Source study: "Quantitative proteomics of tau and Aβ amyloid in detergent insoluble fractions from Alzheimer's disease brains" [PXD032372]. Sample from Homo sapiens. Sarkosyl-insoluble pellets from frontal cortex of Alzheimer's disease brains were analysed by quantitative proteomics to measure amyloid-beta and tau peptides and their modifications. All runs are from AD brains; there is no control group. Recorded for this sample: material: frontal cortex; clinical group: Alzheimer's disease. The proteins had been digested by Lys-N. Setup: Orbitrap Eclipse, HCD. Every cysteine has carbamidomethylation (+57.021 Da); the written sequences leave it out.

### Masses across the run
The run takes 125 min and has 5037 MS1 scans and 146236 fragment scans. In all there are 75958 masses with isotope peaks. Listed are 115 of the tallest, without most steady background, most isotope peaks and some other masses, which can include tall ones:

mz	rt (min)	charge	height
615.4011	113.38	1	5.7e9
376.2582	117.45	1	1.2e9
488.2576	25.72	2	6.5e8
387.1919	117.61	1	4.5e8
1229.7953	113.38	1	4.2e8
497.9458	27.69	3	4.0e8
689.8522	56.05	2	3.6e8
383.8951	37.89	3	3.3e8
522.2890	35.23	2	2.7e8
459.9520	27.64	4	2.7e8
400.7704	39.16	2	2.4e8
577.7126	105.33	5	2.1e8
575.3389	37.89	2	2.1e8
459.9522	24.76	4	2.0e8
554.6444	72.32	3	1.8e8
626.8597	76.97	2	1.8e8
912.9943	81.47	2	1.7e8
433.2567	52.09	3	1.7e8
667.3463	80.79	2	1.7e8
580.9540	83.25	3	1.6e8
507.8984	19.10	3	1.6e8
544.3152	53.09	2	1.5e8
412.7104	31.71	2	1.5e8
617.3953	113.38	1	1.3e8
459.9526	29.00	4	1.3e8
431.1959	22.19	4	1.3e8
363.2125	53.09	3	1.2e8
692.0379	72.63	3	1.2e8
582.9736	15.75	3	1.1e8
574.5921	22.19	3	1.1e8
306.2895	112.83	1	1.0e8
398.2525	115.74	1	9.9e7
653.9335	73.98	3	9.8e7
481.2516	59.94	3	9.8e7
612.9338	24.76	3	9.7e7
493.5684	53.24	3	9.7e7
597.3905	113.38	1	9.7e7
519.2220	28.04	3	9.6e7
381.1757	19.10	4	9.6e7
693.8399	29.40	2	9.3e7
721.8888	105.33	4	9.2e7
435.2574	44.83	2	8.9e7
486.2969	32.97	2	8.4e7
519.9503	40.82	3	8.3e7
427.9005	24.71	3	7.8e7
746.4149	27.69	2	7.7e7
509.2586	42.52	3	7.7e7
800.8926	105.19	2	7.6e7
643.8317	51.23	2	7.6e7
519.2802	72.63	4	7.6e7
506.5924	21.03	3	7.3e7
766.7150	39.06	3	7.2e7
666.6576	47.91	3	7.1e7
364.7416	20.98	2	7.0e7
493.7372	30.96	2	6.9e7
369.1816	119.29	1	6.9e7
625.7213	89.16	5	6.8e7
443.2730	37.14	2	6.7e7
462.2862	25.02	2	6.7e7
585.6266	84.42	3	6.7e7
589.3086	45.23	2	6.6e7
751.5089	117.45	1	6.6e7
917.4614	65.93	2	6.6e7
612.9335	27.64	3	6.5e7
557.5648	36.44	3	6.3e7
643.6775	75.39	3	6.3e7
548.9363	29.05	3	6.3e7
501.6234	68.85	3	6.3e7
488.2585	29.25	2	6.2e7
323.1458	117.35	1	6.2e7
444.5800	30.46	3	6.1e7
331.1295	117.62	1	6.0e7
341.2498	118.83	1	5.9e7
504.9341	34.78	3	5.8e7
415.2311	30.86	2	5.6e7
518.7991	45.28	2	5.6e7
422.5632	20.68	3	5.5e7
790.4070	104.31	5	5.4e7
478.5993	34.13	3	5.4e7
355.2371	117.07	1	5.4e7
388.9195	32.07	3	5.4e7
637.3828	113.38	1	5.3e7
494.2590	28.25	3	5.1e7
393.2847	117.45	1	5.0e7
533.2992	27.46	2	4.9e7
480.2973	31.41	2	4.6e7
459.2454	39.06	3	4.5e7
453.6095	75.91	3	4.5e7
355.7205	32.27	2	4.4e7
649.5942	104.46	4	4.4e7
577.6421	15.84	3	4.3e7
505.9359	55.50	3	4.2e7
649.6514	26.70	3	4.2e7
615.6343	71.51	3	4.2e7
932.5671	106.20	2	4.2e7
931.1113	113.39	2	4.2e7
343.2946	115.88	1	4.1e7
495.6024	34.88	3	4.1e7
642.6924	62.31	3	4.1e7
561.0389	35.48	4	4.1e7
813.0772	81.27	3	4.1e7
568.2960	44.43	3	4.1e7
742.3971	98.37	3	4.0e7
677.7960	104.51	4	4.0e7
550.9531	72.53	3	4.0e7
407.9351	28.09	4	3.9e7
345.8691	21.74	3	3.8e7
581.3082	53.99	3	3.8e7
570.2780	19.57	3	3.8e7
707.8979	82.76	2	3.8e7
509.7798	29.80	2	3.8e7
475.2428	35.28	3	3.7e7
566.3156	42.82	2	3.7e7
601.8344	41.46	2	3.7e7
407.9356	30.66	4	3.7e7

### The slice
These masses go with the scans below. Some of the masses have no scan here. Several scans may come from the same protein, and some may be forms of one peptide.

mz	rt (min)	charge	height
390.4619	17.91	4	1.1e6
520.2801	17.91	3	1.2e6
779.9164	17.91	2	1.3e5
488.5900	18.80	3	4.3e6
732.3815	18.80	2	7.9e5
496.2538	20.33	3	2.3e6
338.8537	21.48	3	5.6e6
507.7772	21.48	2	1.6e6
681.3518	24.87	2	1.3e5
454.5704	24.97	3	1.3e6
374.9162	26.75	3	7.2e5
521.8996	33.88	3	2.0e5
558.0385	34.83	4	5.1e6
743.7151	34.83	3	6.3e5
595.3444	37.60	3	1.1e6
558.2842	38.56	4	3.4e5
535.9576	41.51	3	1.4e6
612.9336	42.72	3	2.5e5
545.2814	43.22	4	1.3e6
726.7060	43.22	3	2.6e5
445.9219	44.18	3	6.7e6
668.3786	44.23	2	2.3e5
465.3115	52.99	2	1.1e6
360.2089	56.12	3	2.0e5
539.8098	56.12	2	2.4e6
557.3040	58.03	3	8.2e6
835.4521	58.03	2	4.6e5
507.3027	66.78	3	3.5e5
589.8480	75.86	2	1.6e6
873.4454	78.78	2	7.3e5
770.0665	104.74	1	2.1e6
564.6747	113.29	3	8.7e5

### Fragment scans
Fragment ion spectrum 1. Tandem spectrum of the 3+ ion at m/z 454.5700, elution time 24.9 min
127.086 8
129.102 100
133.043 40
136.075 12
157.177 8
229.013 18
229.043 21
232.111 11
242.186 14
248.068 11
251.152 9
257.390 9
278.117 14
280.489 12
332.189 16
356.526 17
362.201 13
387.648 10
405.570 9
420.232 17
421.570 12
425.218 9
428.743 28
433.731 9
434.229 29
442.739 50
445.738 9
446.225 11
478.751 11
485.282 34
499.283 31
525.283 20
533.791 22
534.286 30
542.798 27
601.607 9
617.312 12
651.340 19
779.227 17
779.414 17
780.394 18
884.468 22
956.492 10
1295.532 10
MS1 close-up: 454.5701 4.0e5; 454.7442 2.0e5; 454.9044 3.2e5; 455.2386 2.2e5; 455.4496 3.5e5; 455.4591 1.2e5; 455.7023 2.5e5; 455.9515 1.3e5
Fragment matches: 133.043 Imm-C(cam), 136.075 Imm-Y, 278.117 y2, 433.731 b7-H2O²⁺, 434.229 b7-NH3²⁺, 442.739 b7²⁺, 499.283 b8²⁺, 533.791 b9-H2O²⁺, 534.286 b9-NH3²⁺, 542.798 b9²⁺, 617.312 y10²⁺, 884.468 b7
Assignment: KYTRPTHLSCV (prob. 90%)
Protein: Microtubule-associated protein 2 (MAP2, P11137)

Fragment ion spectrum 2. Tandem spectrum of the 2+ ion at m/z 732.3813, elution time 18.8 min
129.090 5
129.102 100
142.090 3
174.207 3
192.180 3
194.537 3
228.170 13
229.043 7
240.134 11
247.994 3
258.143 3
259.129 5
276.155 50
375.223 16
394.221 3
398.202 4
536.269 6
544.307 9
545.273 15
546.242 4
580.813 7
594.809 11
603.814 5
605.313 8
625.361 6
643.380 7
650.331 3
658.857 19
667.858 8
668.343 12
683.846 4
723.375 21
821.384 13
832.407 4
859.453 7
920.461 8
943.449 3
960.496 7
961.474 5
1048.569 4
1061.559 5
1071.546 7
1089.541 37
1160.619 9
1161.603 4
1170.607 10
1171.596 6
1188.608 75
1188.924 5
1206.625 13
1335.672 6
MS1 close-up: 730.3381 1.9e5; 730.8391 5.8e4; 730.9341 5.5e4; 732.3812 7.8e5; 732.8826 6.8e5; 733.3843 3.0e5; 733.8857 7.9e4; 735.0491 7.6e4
Fragment matches: 228.170 internal-KV, 240.134 b2-H2O, 258.143 b2, 259.129 y2-NH3, 276.155 y2, 375.223 y3, 398.202 b4-H2O, 536.269 b10-H2O²⁺, 544.307 b5, 545.273 b10²⁺, 594.809 b11²⁺, 603.814 y11²⁺, 605.313 y5, 625.361 b6-H2O, 643.380 b6, 650.331 b12-NH3²⁺, 658.857 b12²⁺, 668.343 y12²⁺, 723.375 p-H2O²⁺, 821.384 y7, 859.453 b8, 920.461 y8, 960.496 b9, 1048.569 y9, 1071.546 b10-H2O, 1089.541 b10, 1160.619 a11, 1170.607 b11-H2O, 1171.596 b11-NH3, 1188.608 b11, 1206.625 y11, 1335.672 y12
Assignment: KEGTKVSETEVKE (prob. 99%)
Protein: Microtubule-associated protein 2 (MAP2, P11137)

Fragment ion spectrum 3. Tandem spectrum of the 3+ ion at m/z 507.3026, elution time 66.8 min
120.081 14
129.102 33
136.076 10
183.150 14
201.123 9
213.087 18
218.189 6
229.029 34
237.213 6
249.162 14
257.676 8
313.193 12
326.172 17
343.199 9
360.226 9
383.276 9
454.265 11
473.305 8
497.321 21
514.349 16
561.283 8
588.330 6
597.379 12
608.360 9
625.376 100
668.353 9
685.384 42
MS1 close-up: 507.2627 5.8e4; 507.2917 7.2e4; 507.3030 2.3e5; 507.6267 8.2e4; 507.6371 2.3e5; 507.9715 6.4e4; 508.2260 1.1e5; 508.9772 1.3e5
Fragment matches: 213.087 internal-PD, 249.162 b4²⁺, 313.193 b5²⁺, 326.172 internal-LPD, 343.199 y6²⁺, 360.226 y3, 383.276 b3, 454.265 internal-PDLK, 473.305 y4, 497.321 b4, 588.330 y5, 597.379 a5, 608.360 b5-NH3, 625.376 b5, 668.353 y6-NH3, 685.384 y6
Assignment: RLINQPLPDLKNV (prob. 99%)
Protein: Microtubule-associated protein 2 (MAP2, P11137)

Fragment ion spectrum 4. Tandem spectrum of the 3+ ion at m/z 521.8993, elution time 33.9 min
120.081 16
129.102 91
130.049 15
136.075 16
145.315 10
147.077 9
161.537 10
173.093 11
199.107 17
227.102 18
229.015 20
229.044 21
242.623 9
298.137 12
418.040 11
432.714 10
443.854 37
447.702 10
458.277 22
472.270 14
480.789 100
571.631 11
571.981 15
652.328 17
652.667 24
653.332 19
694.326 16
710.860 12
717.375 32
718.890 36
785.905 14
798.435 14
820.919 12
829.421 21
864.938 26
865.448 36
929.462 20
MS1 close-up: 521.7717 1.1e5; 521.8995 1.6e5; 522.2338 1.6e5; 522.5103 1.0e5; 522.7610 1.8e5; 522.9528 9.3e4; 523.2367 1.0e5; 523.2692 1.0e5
Fragment matches: none made
Assignment: no confident match

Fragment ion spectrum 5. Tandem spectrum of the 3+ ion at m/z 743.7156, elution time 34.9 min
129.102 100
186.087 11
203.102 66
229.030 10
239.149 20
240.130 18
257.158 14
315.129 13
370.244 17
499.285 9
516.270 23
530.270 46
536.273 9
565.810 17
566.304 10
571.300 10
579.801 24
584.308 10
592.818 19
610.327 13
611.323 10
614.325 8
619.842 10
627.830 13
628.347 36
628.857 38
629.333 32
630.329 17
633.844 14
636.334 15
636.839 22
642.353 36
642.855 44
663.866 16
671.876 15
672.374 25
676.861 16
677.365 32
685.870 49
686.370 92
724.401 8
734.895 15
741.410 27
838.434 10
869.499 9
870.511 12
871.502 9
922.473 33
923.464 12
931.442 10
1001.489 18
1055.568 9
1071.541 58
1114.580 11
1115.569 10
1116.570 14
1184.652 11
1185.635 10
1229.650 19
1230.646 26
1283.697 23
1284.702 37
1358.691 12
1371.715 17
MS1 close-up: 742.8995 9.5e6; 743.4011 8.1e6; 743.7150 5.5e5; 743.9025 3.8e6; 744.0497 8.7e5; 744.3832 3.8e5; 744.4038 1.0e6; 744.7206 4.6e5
Fragment matches: 530.270 b10²⁺, 536.273 y11²⁺, 579.801 b11²⁺, 922.473 b9, 1001.489 y20²⁺, 1071.541 y11
Assignment: KVGSLDNAHHVPGGGNVKIDSQ (prob. 60%)
Protein: Microtubule-associated protein 2 (MAP2, P11137), if the peptide is right

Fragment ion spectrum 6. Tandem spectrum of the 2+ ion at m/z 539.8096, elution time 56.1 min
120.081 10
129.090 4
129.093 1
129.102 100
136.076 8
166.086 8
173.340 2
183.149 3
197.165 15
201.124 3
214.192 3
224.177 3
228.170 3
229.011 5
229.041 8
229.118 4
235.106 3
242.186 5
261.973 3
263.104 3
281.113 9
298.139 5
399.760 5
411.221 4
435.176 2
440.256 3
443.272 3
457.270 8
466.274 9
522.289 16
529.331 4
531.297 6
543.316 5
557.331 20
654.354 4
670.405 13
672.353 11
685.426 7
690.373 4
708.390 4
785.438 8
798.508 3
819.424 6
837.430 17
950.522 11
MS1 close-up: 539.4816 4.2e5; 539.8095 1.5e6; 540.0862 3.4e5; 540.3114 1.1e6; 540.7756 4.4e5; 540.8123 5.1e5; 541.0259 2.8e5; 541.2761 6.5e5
Fragment matches: 120.081 Imm-F, 166.086 y1, 214.192 a2, 224.177 b2-H2O, 242.186 b2, 263.104 y2-H2O, 281.113 y2, 399.760 b7²⁺, 440.256 b4-H2O, 457.270 b8²⁺, 522.289 y4, 529.331 a5, 531.297 p-NH3²⁺, 557.331 b5, 685.426 b6, 690.373 y6-H2O, 708.390 y6, 798.508 b7, 819.424 y7-H2O, 837.430 y7, 950.522 y8
Assignment: KIESVKLDF (prob. 99%)
Protein: Microtubule-associated protein 2 (MAP2, P11137)

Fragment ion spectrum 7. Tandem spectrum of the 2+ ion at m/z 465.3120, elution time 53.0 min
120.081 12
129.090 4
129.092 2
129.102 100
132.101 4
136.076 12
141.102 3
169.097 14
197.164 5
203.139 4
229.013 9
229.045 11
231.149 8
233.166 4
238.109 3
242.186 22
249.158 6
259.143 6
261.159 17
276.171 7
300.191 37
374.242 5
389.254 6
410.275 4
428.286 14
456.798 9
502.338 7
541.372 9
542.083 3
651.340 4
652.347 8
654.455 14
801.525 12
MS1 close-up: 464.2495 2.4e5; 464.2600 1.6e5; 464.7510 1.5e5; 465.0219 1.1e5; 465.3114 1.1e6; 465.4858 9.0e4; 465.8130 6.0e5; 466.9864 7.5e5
Fragment matches: 120.081 Imm-F, 132.101 y1, 203.139 y2, 259.143 b2-NH3, 276.171 b2, 300.191 y3, 374.242 internal-FIL, 389.254 b3, 410.275 y4-H2O, 428.286 y4, 456.798 p-NH3²⁺, 502.338 b4, 541.372 y5, 654.455 y6, 801.525 y7
Assignment: KFILKPAI (prob. 99%)
Protein: Microtubule-associated protein 2 (MAP2, P11137)

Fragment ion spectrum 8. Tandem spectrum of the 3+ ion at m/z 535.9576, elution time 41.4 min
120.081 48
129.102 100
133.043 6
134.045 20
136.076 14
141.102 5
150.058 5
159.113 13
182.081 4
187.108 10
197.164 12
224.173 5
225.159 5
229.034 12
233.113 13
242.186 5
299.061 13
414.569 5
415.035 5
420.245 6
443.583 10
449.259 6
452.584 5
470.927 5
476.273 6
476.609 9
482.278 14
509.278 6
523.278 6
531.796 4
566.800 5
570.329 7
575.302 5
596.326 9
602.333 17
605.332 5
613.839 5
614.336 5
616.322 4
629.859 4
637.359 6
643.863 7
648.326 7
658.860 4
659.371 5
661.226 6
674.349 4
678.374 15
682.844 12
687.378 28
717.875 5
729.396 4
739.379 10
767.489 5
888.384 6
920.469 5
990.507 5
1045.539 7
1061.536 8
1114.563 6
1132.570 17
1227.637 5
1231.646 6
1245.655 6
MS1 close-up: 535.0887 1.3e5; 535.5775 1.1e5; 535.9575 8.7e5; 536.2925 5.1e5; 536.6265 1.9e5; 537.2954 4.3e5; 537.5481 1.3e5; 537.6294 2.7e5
Fragment matches: 120.081 Imm-F, 134.045 y1, 224.173 b2-H2O, 225.159 b2-NH3, 233.113 y2, 242.186 b2, 570.329 b11²⁺, 643.863 b12²⁺, 678.374 b13-H2O²⁺, 682.844 y13²⁺, 687.378 b13²⁺, 739.379 y14²⁺, 767.489 b8
Assignment: KLAAAGRVKDEFSVD (prob. 99%)
Protein: Microtubule-associated protein 2 (MAP2, P11137)

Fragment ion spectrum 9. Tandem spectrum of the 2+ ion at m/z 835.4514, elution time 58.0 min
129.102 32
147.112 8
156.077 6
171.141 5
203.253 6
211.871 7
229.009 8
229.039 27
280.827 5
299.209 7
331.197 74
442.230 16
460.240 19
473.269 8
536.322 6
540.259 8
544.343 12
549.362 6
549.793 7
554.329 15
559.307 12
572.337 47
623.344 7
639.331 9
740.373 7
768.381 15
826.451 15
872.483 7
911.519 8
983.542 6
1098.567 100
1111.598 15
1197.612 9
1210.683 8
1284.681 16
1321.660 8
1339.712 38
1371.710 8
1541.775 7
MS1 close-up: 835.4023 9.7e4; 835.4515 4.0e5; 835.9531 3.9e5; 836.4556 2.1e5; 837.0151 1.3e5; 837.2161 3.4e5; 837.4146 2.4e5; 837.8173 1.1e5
Fragment matches: 129.102 y1-H2O, 147.112 y1, 299.209 b3, 331.197 y3, 442.230 y4-H2O, 460.240 y4, 473.269 b5, 544.343 a6, 549.793 y10²⁺, 554.329 b6-H2O, 559.307 y5, 572.337 b6, 639.331 internal-PEIAEV, 826.451 p-H2O²⁺, 872.483 y8, 911.519 b9, 1098.567 y10, 1111.598 b11, 1197.612 y11, 1210.683 b12, 1284.681 y12, 1339.712 b13, 1371.710 y13, 1541.775 y15
Assignment: KGLSSVPEIAEVEPSK (prob. 99%)
Protein: Microtubule-associated protein 2 (MAP2, P11137)

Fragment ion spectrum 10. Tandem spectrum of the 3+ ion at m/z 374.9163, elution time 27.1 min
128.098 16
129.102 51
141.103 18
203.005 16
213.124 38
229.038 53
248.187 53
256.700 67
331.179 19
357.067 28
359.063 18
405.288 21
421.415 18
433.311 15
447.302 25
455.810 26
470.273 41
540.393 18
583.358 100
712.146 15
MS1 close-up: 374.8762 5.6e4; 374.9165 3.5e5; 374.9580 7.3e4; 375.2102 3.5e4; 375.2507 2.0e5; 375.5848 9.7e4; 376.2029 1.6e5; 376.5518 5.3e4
Fragment matches: 129.102 b2²⁺, 213.124 y2, 405.288 b7²⁺, 447.302 b8-NH3²⁺, 455.810 b8²⁺, 470.273 y4, 540.393 b5, 583.358 y5
Assignment: KKVAIIRTPP (prob. 99%)
Protein: Microtubule-associated protein 2 (MAP2, P11137)

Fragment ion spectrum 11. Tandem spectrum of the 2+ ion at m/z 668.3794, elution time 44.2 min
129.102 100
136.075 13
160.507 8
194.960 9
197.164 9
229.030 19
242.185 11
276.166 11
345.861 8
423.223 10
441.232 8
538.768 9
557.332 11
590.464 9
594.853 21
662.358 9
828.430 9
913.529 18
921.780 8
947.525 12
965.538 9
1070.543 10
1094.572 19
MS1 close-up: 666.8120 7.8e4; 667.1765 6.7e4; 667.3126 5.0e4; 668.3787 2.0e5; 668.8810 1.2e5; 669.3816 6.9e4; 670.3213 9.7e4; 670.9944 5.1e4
Compared with scan 6, this peptide measures about 257.14 Da heavier. Shared peaks include scan 6's b2 and b5. Moved by the same mass: scan 6's y1 to 423.223 (y3 here), y6 to 965.538 (y8 here), y7 to 1094.572 (y9 here).
Fragment matches: 242.185 b2, 423.223 y3, 441.232 b4-NH3, 557.332 b5, 594.853 b10²⁺, 913.529 b8, 947.525 y8-H2O, 965.538 y8, 1094.572 y9
Assignment: KIESVKLDFKE (prob. 99%)
Protein: Microtubule-associated protein 2 (MAP2, P11137)

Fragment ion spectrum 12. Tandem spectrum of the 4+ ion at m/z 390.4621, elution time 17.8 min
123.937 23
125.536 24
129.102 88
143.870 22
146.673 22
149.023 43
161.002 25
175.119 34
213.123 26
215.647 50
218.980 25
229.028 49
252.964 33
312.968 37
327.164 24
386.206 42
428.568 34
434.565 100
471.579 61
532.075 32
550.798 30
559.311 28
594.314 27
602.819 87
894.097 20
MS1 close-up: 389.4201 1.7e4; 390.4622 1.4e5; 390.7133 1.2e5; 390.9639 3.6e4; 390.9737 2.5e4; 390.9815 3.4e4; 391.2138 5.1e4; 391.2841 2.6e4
Fragment matches: 175.119 y1, 215.647 y3²⁺, 386.206 p-NH3⁴⁺, 434.565 y11³⁺, 550.798 y9-NH3²⁺, 559.311 y9²⁺, 594.314 y10-NH3²⁺, 602.819 y10²⁺
Assignment: KEPSTVSRDEVRR (prob. 90%)
Protein: Microtubule-associated protein 2 (MAP2, P11137)

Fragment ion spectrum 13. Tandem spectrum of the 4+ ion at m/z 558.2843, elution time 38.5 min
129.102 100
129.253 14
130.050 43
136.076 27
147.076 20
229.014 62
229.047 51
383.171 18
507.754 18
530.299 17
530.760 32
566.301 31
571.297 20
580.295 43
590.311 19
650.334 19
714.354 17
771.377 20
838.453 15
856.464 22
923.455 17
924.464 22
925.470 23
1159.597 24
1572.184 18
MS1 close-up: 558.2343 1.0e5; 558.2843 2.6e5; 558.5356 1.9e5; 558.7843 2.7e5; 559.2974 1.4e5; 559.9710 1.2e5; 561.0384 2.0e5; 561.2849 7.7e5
Fragment matches: 130.050 y1-NH3, 147.076 y1, 530.760 b10²⁺, 571.297 b11-H2O²⁺, 580.295 b11²⁺, 590.311 y5, 714.354 b15²⁺, 771.377 b16²⁺, 923.455 b9, 1159.597 b11
Assignment: KVGSLDN[+0.9840]AHHVPGGGNVKIDSQ (prob. 80%)
Protein: Microtubule-associated protein 2 (MAP2, P11137), if the peptide is right

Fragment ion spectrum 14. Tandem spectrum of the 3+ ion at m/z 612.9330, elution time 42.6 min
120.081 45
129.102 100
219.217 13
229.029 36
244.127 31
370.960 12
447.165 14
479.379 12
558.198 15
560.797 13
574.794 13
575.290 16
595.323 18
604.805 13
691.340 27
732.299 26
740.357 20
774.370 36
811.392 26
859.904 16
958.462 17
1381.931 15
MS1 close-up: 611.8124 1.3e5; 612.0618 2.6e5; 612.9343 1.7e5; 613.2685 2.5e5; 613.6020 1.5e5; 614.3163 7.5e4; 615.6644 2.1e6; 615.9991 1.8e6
Fragment matches: 120.081 Imm-F, 447.165 y4, 558.198 y5-H2O, 732.299 y7, 740.357 b7, 811.392 b8, 958.462 b9
Assignment: KAPQEADAFM[+15.9949]GVESGHM[+15.9949] (prob. 90%)
Protein: Microtubule-associated protein 2 (MAP2, P11137)

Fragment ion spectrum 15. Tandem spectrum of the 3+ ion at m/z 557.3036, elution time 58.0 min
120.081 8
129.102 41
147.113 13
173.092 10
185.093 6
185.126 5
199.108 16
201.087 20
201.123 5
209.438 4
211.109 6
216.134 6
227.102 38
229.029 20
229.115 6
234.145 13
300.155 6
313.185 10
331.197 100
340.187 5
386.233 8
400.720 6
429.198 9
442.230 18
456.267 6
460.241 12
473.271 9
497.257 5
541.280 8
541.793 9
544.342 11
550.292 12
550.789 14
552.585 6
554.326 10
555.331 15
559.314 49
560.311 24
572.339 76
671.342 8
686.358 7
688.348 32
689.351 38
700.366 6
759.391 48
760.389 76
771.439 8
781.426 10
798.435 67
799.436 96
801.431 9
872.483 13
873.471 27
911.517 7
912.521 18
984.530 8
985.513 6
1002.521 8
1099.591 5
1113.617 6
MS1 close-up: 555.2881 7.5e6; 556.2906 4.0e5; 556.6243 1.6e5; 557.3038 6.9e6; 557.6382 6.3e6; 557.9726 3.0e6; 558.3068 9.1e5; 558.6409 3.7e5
Same neutral mass as scan 9, at another charge and at about the same time. Recurring here: that scan's b5, b6, b9, y1, y3, y4, y5 and y8.
Fragment matches: 129.102 y1-H2O, 147.113 y1, 173.092 internal-AE-CO, 185.093 internal-PS, 199.108 internal-PE-CO, 201.087 internal-AE, 201.123 internal-LS, 216.134 y2-H2O, 227.102 internal-PE, 234.145 y2, 300.155 internal-AEV, 313.185 y3-H2O, 331.197 y3, 340.187 internal-PEI, 386.233 b4, 429.198 internal-AEVE, 442.230 y4-H2O, 456.267 b9²⁺, 460.241 y4, 473.271 b5, 541.280 y10-NH3²⁺, 544.342 a6, 554.326 b6-H2O, 559.314 y5, 572.339 b6, 686.358 y13²⁺, 688.348 y6, 759.391 y7, 798.435 b8, 872.483 y8, 911.517 b9
Assignment: KGLSSVPEIAEVEPSK (prob. 99%)
Protein: Microtubule-associated protein 2 (MAP2, P11137)

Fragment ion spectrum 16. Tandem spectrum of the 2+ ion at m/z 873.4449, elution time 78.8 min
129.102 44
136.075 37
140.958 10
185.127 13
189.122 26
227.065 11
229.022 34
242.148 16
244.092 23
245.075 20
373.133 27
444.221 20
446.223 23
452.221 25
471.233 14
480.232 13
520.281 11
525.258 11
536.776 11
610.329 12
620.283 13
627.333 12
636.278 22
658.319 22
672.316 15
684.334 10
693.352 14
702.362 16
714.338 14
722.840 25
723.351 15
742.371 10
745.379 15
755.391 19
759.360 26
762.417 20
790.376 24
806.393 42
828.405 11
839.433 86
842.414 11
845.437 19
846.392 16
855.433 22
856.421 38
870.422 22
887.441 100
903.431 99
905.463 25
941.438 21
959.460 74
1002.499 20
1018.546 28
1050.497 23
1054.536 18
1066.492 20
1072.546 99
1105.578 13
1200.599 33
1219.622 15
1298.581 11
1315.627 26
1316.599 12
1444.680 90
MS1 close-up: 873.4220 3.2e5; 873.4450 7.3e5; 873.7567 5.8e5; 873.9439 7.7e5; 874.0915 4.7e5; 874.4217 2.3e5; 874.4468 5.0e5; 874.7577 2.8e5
Fragment matches: 189.122 y2, 373.133 internal-QDE, 446.223 b4, 471.233 b9-H2O²⁺, 480.232 b9²⁺, 525.258 b5-H2O, 536.776 b10²⁺, 627.333 internal-PESSLI, 658.319 b12²⁺, 672.316 b6, 714.338 b13-NH3²⁺, 722.840 b13²⁺, 759.360 b7, 806.393 b15-NH3²⁺, 846.392 b8, 941.438 b9-H2O, 959.460 b9, 1054.536 b10-H2O, 1072.546 b10, 1200.599 b11, 1315.627 b12, 1444.680 b13
Assignment: KETSPESSLIQDEIAV (prob. 99%)
Protein: Microtubule-associated protein 2 (MAP2, P11137)
Probable co-eluting peptide: KDLYANTVLSGGTTMYPGIADRM[+15.9949]Q (3+, m/z 873.42): 636.278 y5, 903.431 y8, 905.463 b8, 1018.546 b9, 1066.492 y9, 1105.578 b10, 1219.622 b12, 1298.581 y11

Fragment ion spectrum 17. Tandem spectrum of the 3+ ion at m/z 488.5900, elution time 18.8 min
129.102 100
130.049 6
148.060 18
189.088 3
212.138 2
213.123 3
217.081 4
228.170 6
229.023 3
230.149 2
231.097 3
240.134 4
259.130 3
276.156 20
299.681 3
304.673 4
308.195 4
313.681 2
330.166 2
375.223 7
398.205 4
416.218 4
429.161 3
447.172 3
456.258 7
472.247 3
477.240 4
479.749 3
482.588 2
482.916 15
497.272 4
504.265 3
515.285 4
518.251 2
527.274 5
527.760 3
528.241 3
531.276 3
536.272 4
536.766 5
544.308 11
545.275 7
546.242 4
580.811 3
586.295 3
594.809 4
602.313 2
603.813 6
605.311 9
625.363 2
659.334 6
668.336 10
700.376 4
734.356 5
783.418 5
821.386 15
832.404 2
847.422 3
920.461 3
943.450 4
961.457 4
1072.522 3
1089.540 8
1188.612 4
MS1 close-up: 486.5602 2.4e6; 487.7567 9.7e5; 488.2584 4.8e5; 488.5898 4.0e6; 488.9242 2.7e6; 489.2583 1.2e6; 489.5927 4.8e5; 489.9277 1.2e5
Same neutral mass as scan 2, at another charge and at about the same time. The peaks in common include that scan's b11²⁺, y2, y3, y5, y7, y8, y11²⁺ and y12²⁺.
Fragment matches: 130.049 y1-H2O, 148.060 y1, 189.088 internal-SE-CO, 217.081 internal-SE, 228.170 internal-KV, 230.149 a2, 231.097 internal-ET, 240.134 b2-H2O, 259.130 y2-NH3, 276.156 y2, 313.681 b6-NH3²⁺, 330.166 internal-TEV, 375.223 y3, 398.205 b4-H2O, 416.218 b4, 447.172 internal-SETE, 482.588 p-H2O³⁺, 482.916 p-NH3³⁺, 504.265 y4, 536.272 b10-H2O²⁺, 536.766 b10-NH3²⁺, 544.308 b5, 545.275 b10²⁺, 586.295 b11-NH3²⁺, 594.809 b11²⁺, 603.813 y11²⁺, 605.311 y5, 625.363 b6-H2O, 659.334 y12-H2O²⁺, 668.336 y12²⁺, 734.356 y6, 821.386 y7, 920.461 y8, 1072.522 b10-NH3, 1089.540 b10, 1188.612 b11
Assignment: KEGTKVSETEVKE (prob. 99%)
Protein: Microtubule-associated protein 2 (MAP2, P11137)

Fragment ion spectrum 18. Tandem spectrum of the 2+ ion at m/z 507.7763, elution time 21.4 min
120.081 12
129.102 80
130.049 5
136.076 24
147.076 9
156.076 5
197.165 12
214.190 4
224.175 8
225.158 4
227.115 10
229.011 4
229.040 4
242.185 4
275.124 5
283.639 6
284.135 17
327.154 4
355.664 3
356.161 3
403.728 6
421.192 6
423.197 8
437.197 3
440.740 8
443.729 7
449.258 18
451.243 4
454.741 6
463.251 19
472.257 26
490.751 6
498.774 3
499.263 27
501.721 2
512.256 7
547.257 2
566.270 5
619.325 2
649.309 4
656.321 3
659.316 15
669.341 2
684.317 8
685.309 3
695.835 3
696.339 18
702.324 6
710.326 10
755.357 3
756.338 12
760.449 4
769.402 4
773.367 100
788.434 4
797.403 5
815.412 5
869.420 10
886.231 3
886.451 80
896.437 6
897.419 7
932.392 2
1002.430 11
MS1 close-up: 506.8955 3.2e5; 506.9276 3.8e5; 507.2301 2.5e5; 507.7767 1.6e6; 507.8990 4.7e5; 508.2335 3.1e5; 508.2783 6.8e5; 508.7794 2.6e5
Fragment matches: 120.081 Imm-F, 214.190 a2, 224.175 b2-H2O, 225.158 b2-NH3, 227.115 y2, 242.185 b2, 443.729 y7²⁺, 454.741 b7-NH3²⁺, 463.251 b7²⁺, 498.774 p-H2O²⁺, 499.263 p-NH3²⁺, 512.256 y4, 547.257 internal-NFRE, 659.316 y5, 755.357 y6-H2O, 756.338 y6-NH3, 760.449 a6, 773.367 y6, 788.434 b6, 869.420 y7-NH3, 886.451 y7
Assignment: KLNFREHA (prob. 99%)
Protein: Microtubule-associated protein 2 (MAP2, P11137)

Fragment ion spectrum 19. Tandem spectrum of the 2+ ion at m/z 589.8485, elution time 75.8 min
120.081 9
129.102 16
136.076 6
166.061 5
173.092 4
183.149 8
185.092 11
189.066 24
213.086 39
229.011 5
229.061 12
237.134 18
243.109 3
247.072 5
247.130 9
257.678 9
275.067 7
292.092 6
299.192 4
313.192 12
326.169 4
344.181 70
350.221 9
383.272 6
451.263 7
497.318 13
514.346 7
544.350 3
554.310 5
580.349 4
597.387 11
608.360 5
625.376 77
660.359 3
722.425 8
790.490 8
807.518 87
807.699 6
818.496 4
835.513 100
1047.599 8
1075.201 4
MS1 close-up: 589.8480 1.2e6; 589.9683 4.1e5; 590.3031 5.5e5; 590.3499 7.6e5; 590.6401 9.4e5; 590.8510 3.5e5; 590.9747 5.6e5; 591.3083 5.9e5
Relative to scan 3, this peptide measures about 341.20 Da lighter. The peaks in common include scan 3's b3, b4, b5 and b5²⁺. Shifted by that mass: that scan's y5 to 247.130 (y2 here), y6 to 344.181 (y3 here).
Fragment matches: 185.092 internal-PD-CO, 213.086 internal-PD, 243.109 internal-NQ, 247.130 y2, 313.192 b5²⁺, 326.169 y3-H2O, 344.181 y3, 383.272 b3, 497.318 b4, 554.310 y5, 608.360 b5-NH3, 625.376 b5, 722.425 b6, 807.518 a7, 818.496 b7-NH3, 835.513 b7, 1047.599 b9
Assignment: RLINQPLPDL (prob. 99%)
Protein: Microtubule-associated protein 2 (MAP2, P11137)

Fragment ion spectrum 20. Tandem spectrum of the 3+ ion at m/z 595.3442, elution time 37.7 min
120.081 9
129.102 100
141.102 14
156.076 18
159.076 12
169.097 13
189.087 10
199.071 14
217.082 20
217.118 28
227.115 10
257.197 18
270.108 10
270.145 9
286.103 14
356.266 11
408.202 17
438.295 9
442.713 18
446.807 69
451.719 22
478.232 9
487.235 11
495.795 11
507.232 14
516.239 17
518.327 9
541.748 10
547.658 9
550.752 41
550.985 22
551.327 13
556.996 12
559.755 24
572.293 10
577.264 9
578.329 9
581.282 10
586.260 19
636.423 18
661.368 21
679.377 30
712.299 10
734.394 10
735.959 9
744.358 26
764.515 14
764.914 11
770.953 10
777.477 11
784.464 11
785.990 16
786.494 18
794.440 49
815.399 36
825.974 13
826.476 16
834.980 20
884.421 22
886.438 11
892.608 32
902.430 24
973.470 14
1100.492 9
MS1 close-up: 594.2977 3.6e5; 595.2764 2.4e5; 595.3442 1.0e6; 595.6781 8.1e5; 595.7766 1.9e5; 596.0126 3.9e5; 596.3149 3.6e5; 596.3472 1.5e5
Fragment matches: 129.102 b2²⁺, 217.118 y2, 257.197 b2, 270.145 y3-H2O, 356.266 b3, 446.807 b8-H3PO4²⁺, 495.795 b8²⁺, 578.329 internal-PPKSPA, 784.464 b14²⁺, 785.990 b15-H3PO4²⁺, 786.494 b15-H3PO4²⁺ iso1, 794.440 y8, 825.974 b15-H2O²⁺, 826.476 b15-H2O²⁺ iso1, 834.980 b15²⁺, 892.608 b8-H3PO4
Assignment: KKVAIIRT[+79.9663]PPKSPATP (prob. 40%)
Protein: Microtubule-associated protein 2 (MAP2, P11137), if the peptide is right

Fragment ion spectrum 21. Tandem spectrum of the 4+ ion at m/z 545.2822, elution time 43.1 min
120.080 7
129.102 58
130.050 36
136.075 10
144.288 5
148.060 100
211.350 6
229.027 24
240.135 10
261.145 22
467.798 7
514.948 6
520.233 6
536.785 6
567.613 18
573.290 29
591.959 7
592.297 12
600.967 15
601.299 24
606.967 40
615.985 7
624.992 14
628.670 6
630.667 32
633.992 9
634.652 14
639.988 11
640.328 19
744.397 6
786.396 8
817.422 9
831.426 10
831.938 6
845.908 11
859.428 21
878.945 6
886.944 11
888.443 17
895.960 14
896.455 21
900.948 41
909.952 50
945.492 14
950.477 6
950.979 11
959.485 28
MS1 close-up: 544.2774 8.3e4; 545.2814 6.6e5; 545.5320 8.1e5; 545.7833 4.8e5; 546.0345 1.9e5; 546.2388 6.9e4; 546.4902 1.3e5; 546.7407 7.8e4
Fragment matches: 120.080 Imm-F, 130.050 y1-H2O, 148.060 y1, 240.135 b2-H2O, 261.145 y2, 520.233 b4, 573.290 y10²⁺, 591.959 y15³⁺, 592.297 y15³⁺ iso1, 601.299 b10-NH3²⁺, 606.967 b15³⁺, 639.988 b16³⁺, 640.328 b16³⁺ iso1, 859.428 b14²⁺, 878.945 y15-NH3²⁺, 900.948 b15-H2O²⁺, 909.952 b15²⁺, 950.477 b16-H2O²⁺, 950.979 b16-NH3²⁺, 959.485 b16²⁺
Assignment: KEFDQEKKANDRLDTVLE (prob. 90%)
Protein: Microtubule-associated protein 2 (MAP2, P11137)

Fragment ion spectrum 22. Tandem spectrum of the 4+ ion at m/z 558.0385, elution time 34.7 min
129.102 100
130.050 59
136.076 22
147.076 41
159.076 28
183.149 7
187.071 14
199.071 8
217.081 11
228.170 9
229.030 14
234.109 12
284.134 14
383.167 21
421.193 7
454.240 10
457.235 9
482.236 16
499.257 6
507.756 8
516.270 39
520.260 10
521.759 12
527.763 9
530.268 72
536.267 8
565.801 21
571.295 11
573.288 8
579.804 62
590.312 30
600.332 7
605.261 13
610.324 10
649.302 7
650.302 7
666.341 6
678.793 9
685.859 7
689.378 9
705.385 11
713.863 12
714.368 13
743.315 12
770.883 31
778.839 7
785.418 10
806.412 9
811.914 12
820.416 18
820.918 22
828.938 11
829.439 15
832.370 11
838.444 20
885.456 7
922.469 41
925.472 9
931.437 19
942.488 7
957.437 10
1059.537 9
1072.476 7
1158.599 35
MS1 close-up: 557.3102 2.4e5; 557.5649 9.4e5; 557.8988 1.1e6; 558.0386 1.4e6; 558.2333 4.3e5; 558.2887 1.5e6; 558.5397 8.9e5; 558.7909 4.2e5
Fragment matches: 130.050 y1-NH3, 147.076 y1, 217.081 y2-NH3, 228.170 b2, 234.109 y2, 383.167 internal-PGGGN, 457.235 b14³⁺, 482.236 internal-PGGGNV, 521.759 b10-NH3²⁺, 527.763 y11-NH3²⁺, 530.268 b10²⁺, 536.267 y11²⁺, 571.295 b11-NH3²⁺, 573.288 y5-NH3, 579.804 b11²⁺, 590.312 y5, 600.332 b6, 689.378 y6, 713.863 b15²⁺, 714.368 b7, 770.883 b16²⁺, 785.418 b8, 806.412 y16-H2O²⁺, 811.914 b17-NH3²⁺, 820.416 b17²⁺, 820.918 b17²⁺ iso1, 922.469 b9, 1059.537 b10, 1158.599 b11
Assignment: KVGSLDNAHHVPGGGNVKIDSQ (prob. 99%)
Protein: Microtubule-associated protein 2 (MAP2, P11137)

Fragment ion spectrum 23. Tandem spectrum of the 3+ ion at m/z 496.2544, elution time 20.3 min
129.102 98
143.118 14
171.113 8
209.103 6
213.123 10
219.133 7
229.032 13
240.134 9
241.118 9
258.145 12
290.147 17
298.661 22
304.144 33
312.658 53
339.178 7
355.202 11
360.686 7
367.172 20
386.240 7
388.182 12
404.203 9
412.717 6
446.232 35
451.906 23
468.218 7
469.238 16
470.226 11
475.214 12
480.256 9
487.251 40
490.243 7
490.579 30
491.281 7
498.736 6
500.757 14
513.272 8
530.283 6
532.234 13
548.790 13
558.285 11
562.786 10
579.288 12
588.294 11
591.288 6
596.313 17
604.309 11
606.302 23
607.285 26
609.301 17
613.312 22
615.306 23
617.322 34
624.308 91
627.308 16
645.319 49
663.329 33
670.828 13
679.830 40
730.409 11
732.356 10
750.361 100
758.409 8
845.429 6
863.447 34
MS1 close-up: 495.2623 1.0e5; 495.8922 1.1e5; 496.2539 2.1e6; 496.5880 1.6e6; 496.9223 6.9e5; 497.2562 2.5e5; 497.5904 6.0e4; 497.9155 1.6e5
Fragment matches: 143.118 internal-GL-CO, 171.113 internal-GL, 209.103 internal-AH, 219.133 y2, 240.134 b2-H2O, 241.118 b2-NH3, 258.145 b2, 304.144 b6-NH3²⁺, 312.658 b6²⁺, 360.686 b7-NH3²⁺, 367.172 y8-NH3²⁺, 386.240 internal-KSGL, 388.182 internal-SGDK, 404.203 b8-NH3²⁺, 412.717 b8²⁺, 469.238 b5-H2O, 470.226 b5-NH3, 487.251 b5, 490.243 p-H2O³⁺, 490.579 p-NH3³⁺, 491.281 y5, 498.736 b10²⁺, 500.757 y10²⁺, 562.786 b11²⁺, 588.294 y6-H2O, 596.313 a6, 606.302 y6, 607.285 b6-NH3, 615.306 y13²⁺, 624.308 b6, 645.319 y7-H2O, 663.329 y7, 670.828 y14-H2O²⁺, 679.830 y14²⁺, 732.356 y8-H2O, 750.361 y8, 845.429 y9-H2O, 863.447 y9
Assignment: KEASAHISGDKSGLS (prob. 99%)
Protein: Microtubule-associated protein 2 (MAP2, P11137)

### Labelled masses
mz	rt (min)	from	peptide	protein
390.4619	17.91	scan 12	KEPSTVSRDEVRR	MAP2
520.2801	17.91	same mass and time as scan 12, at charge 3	KEPSTVSRDEVRR	MAP2
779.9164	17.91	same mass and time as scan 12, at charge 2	KEPSTVSRDEVRR	MAP2
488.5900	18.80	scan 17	KEGTKVSETEVKE	MAP2
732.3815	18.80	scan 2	KEGTKVSETEVKE	MAP2
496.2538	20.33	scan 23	KEASAHISGDKSGLS	MAP2
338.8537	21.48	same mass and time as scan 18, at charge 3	KLNFREHA	MAP2
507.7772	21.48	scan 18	KLNFREHA	MAP2
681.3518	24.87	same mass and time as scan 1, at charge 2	KYTRPTHLSCV	MAP2
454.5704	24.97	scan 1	KYTRPTHLSCV	MAP2
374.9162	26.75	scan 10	KKVAIIRTPP	MAP2
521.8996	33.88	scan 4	unlabelled	-
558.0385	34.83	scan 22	KVGSLDNAHHVPGGGNVKIDSQ	MAP2
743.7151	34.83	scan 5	KVGSLDNAHHVPGGGNVKIDSQ (uncertain)	MAP2, if the peptide is right
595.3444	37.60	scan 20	KKVAIIRT[+79.9663]PPKSPATP (only a guess)	MAP2, if the peptide is right
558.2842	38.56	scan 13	KVGSLDN[+0.9840]AHHVPGGGNVKIDSQ (uncertain)	MAP2, if the peptide is right
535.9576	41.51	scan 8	KLAAAGRVKDEFSVD	MAP2
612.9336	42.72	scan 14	KAPQEADAFM[+15.9949]GVESGHM[+15.9949]	MAP2
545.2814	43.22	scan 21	KEFDQEKKANDRLDTVLE	MAP2
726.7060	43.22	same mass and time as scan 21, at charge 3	KEFDQEKKANDRLDTVLE	MAP2
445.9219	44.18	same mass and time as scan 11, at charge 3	KIESVKLDFKE	MAP2
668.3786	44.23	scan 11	KIESVKLDFKE	MAP2
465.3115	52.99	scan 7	KFILKPAI	MAP2
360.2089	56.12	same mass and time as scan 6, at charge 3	KIESVKLDF	MAP2
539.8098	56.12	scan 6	KIESVKLDF	MAP2
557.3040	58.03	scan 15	KGLSSVPEIAEVEPSK	MAP2
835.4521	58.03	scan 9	KGLSSVPEIAEVEPSK	MAP2
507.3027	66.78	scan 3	RLINQPLPDLKNV	MAP2
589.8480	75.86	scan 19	RLINQPLPDL	MAP2
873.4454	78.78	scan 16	KETSPESSLIQDEIAV	MAP2
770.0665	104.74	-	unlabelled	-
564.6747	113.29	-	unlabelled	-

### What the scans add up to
- Scans 1, 2, 3, 6, 7, 8, 9, 10, 11, 12, 14, 15, 16, 17, 18, 19, 21, 22 and 23: 17 peptides of Microtubule-associated protein 2 (MAP2, P11137). These scans cover residues 918-965, 1017-1032, 1083-1112, 1152-1167, 1448-1460, 1484-1502, 1642-1651, 1661-1673, 1724-1734 and 1739-1768 of its 1827 residues. Scans 5, 13 and 20 may belong here too.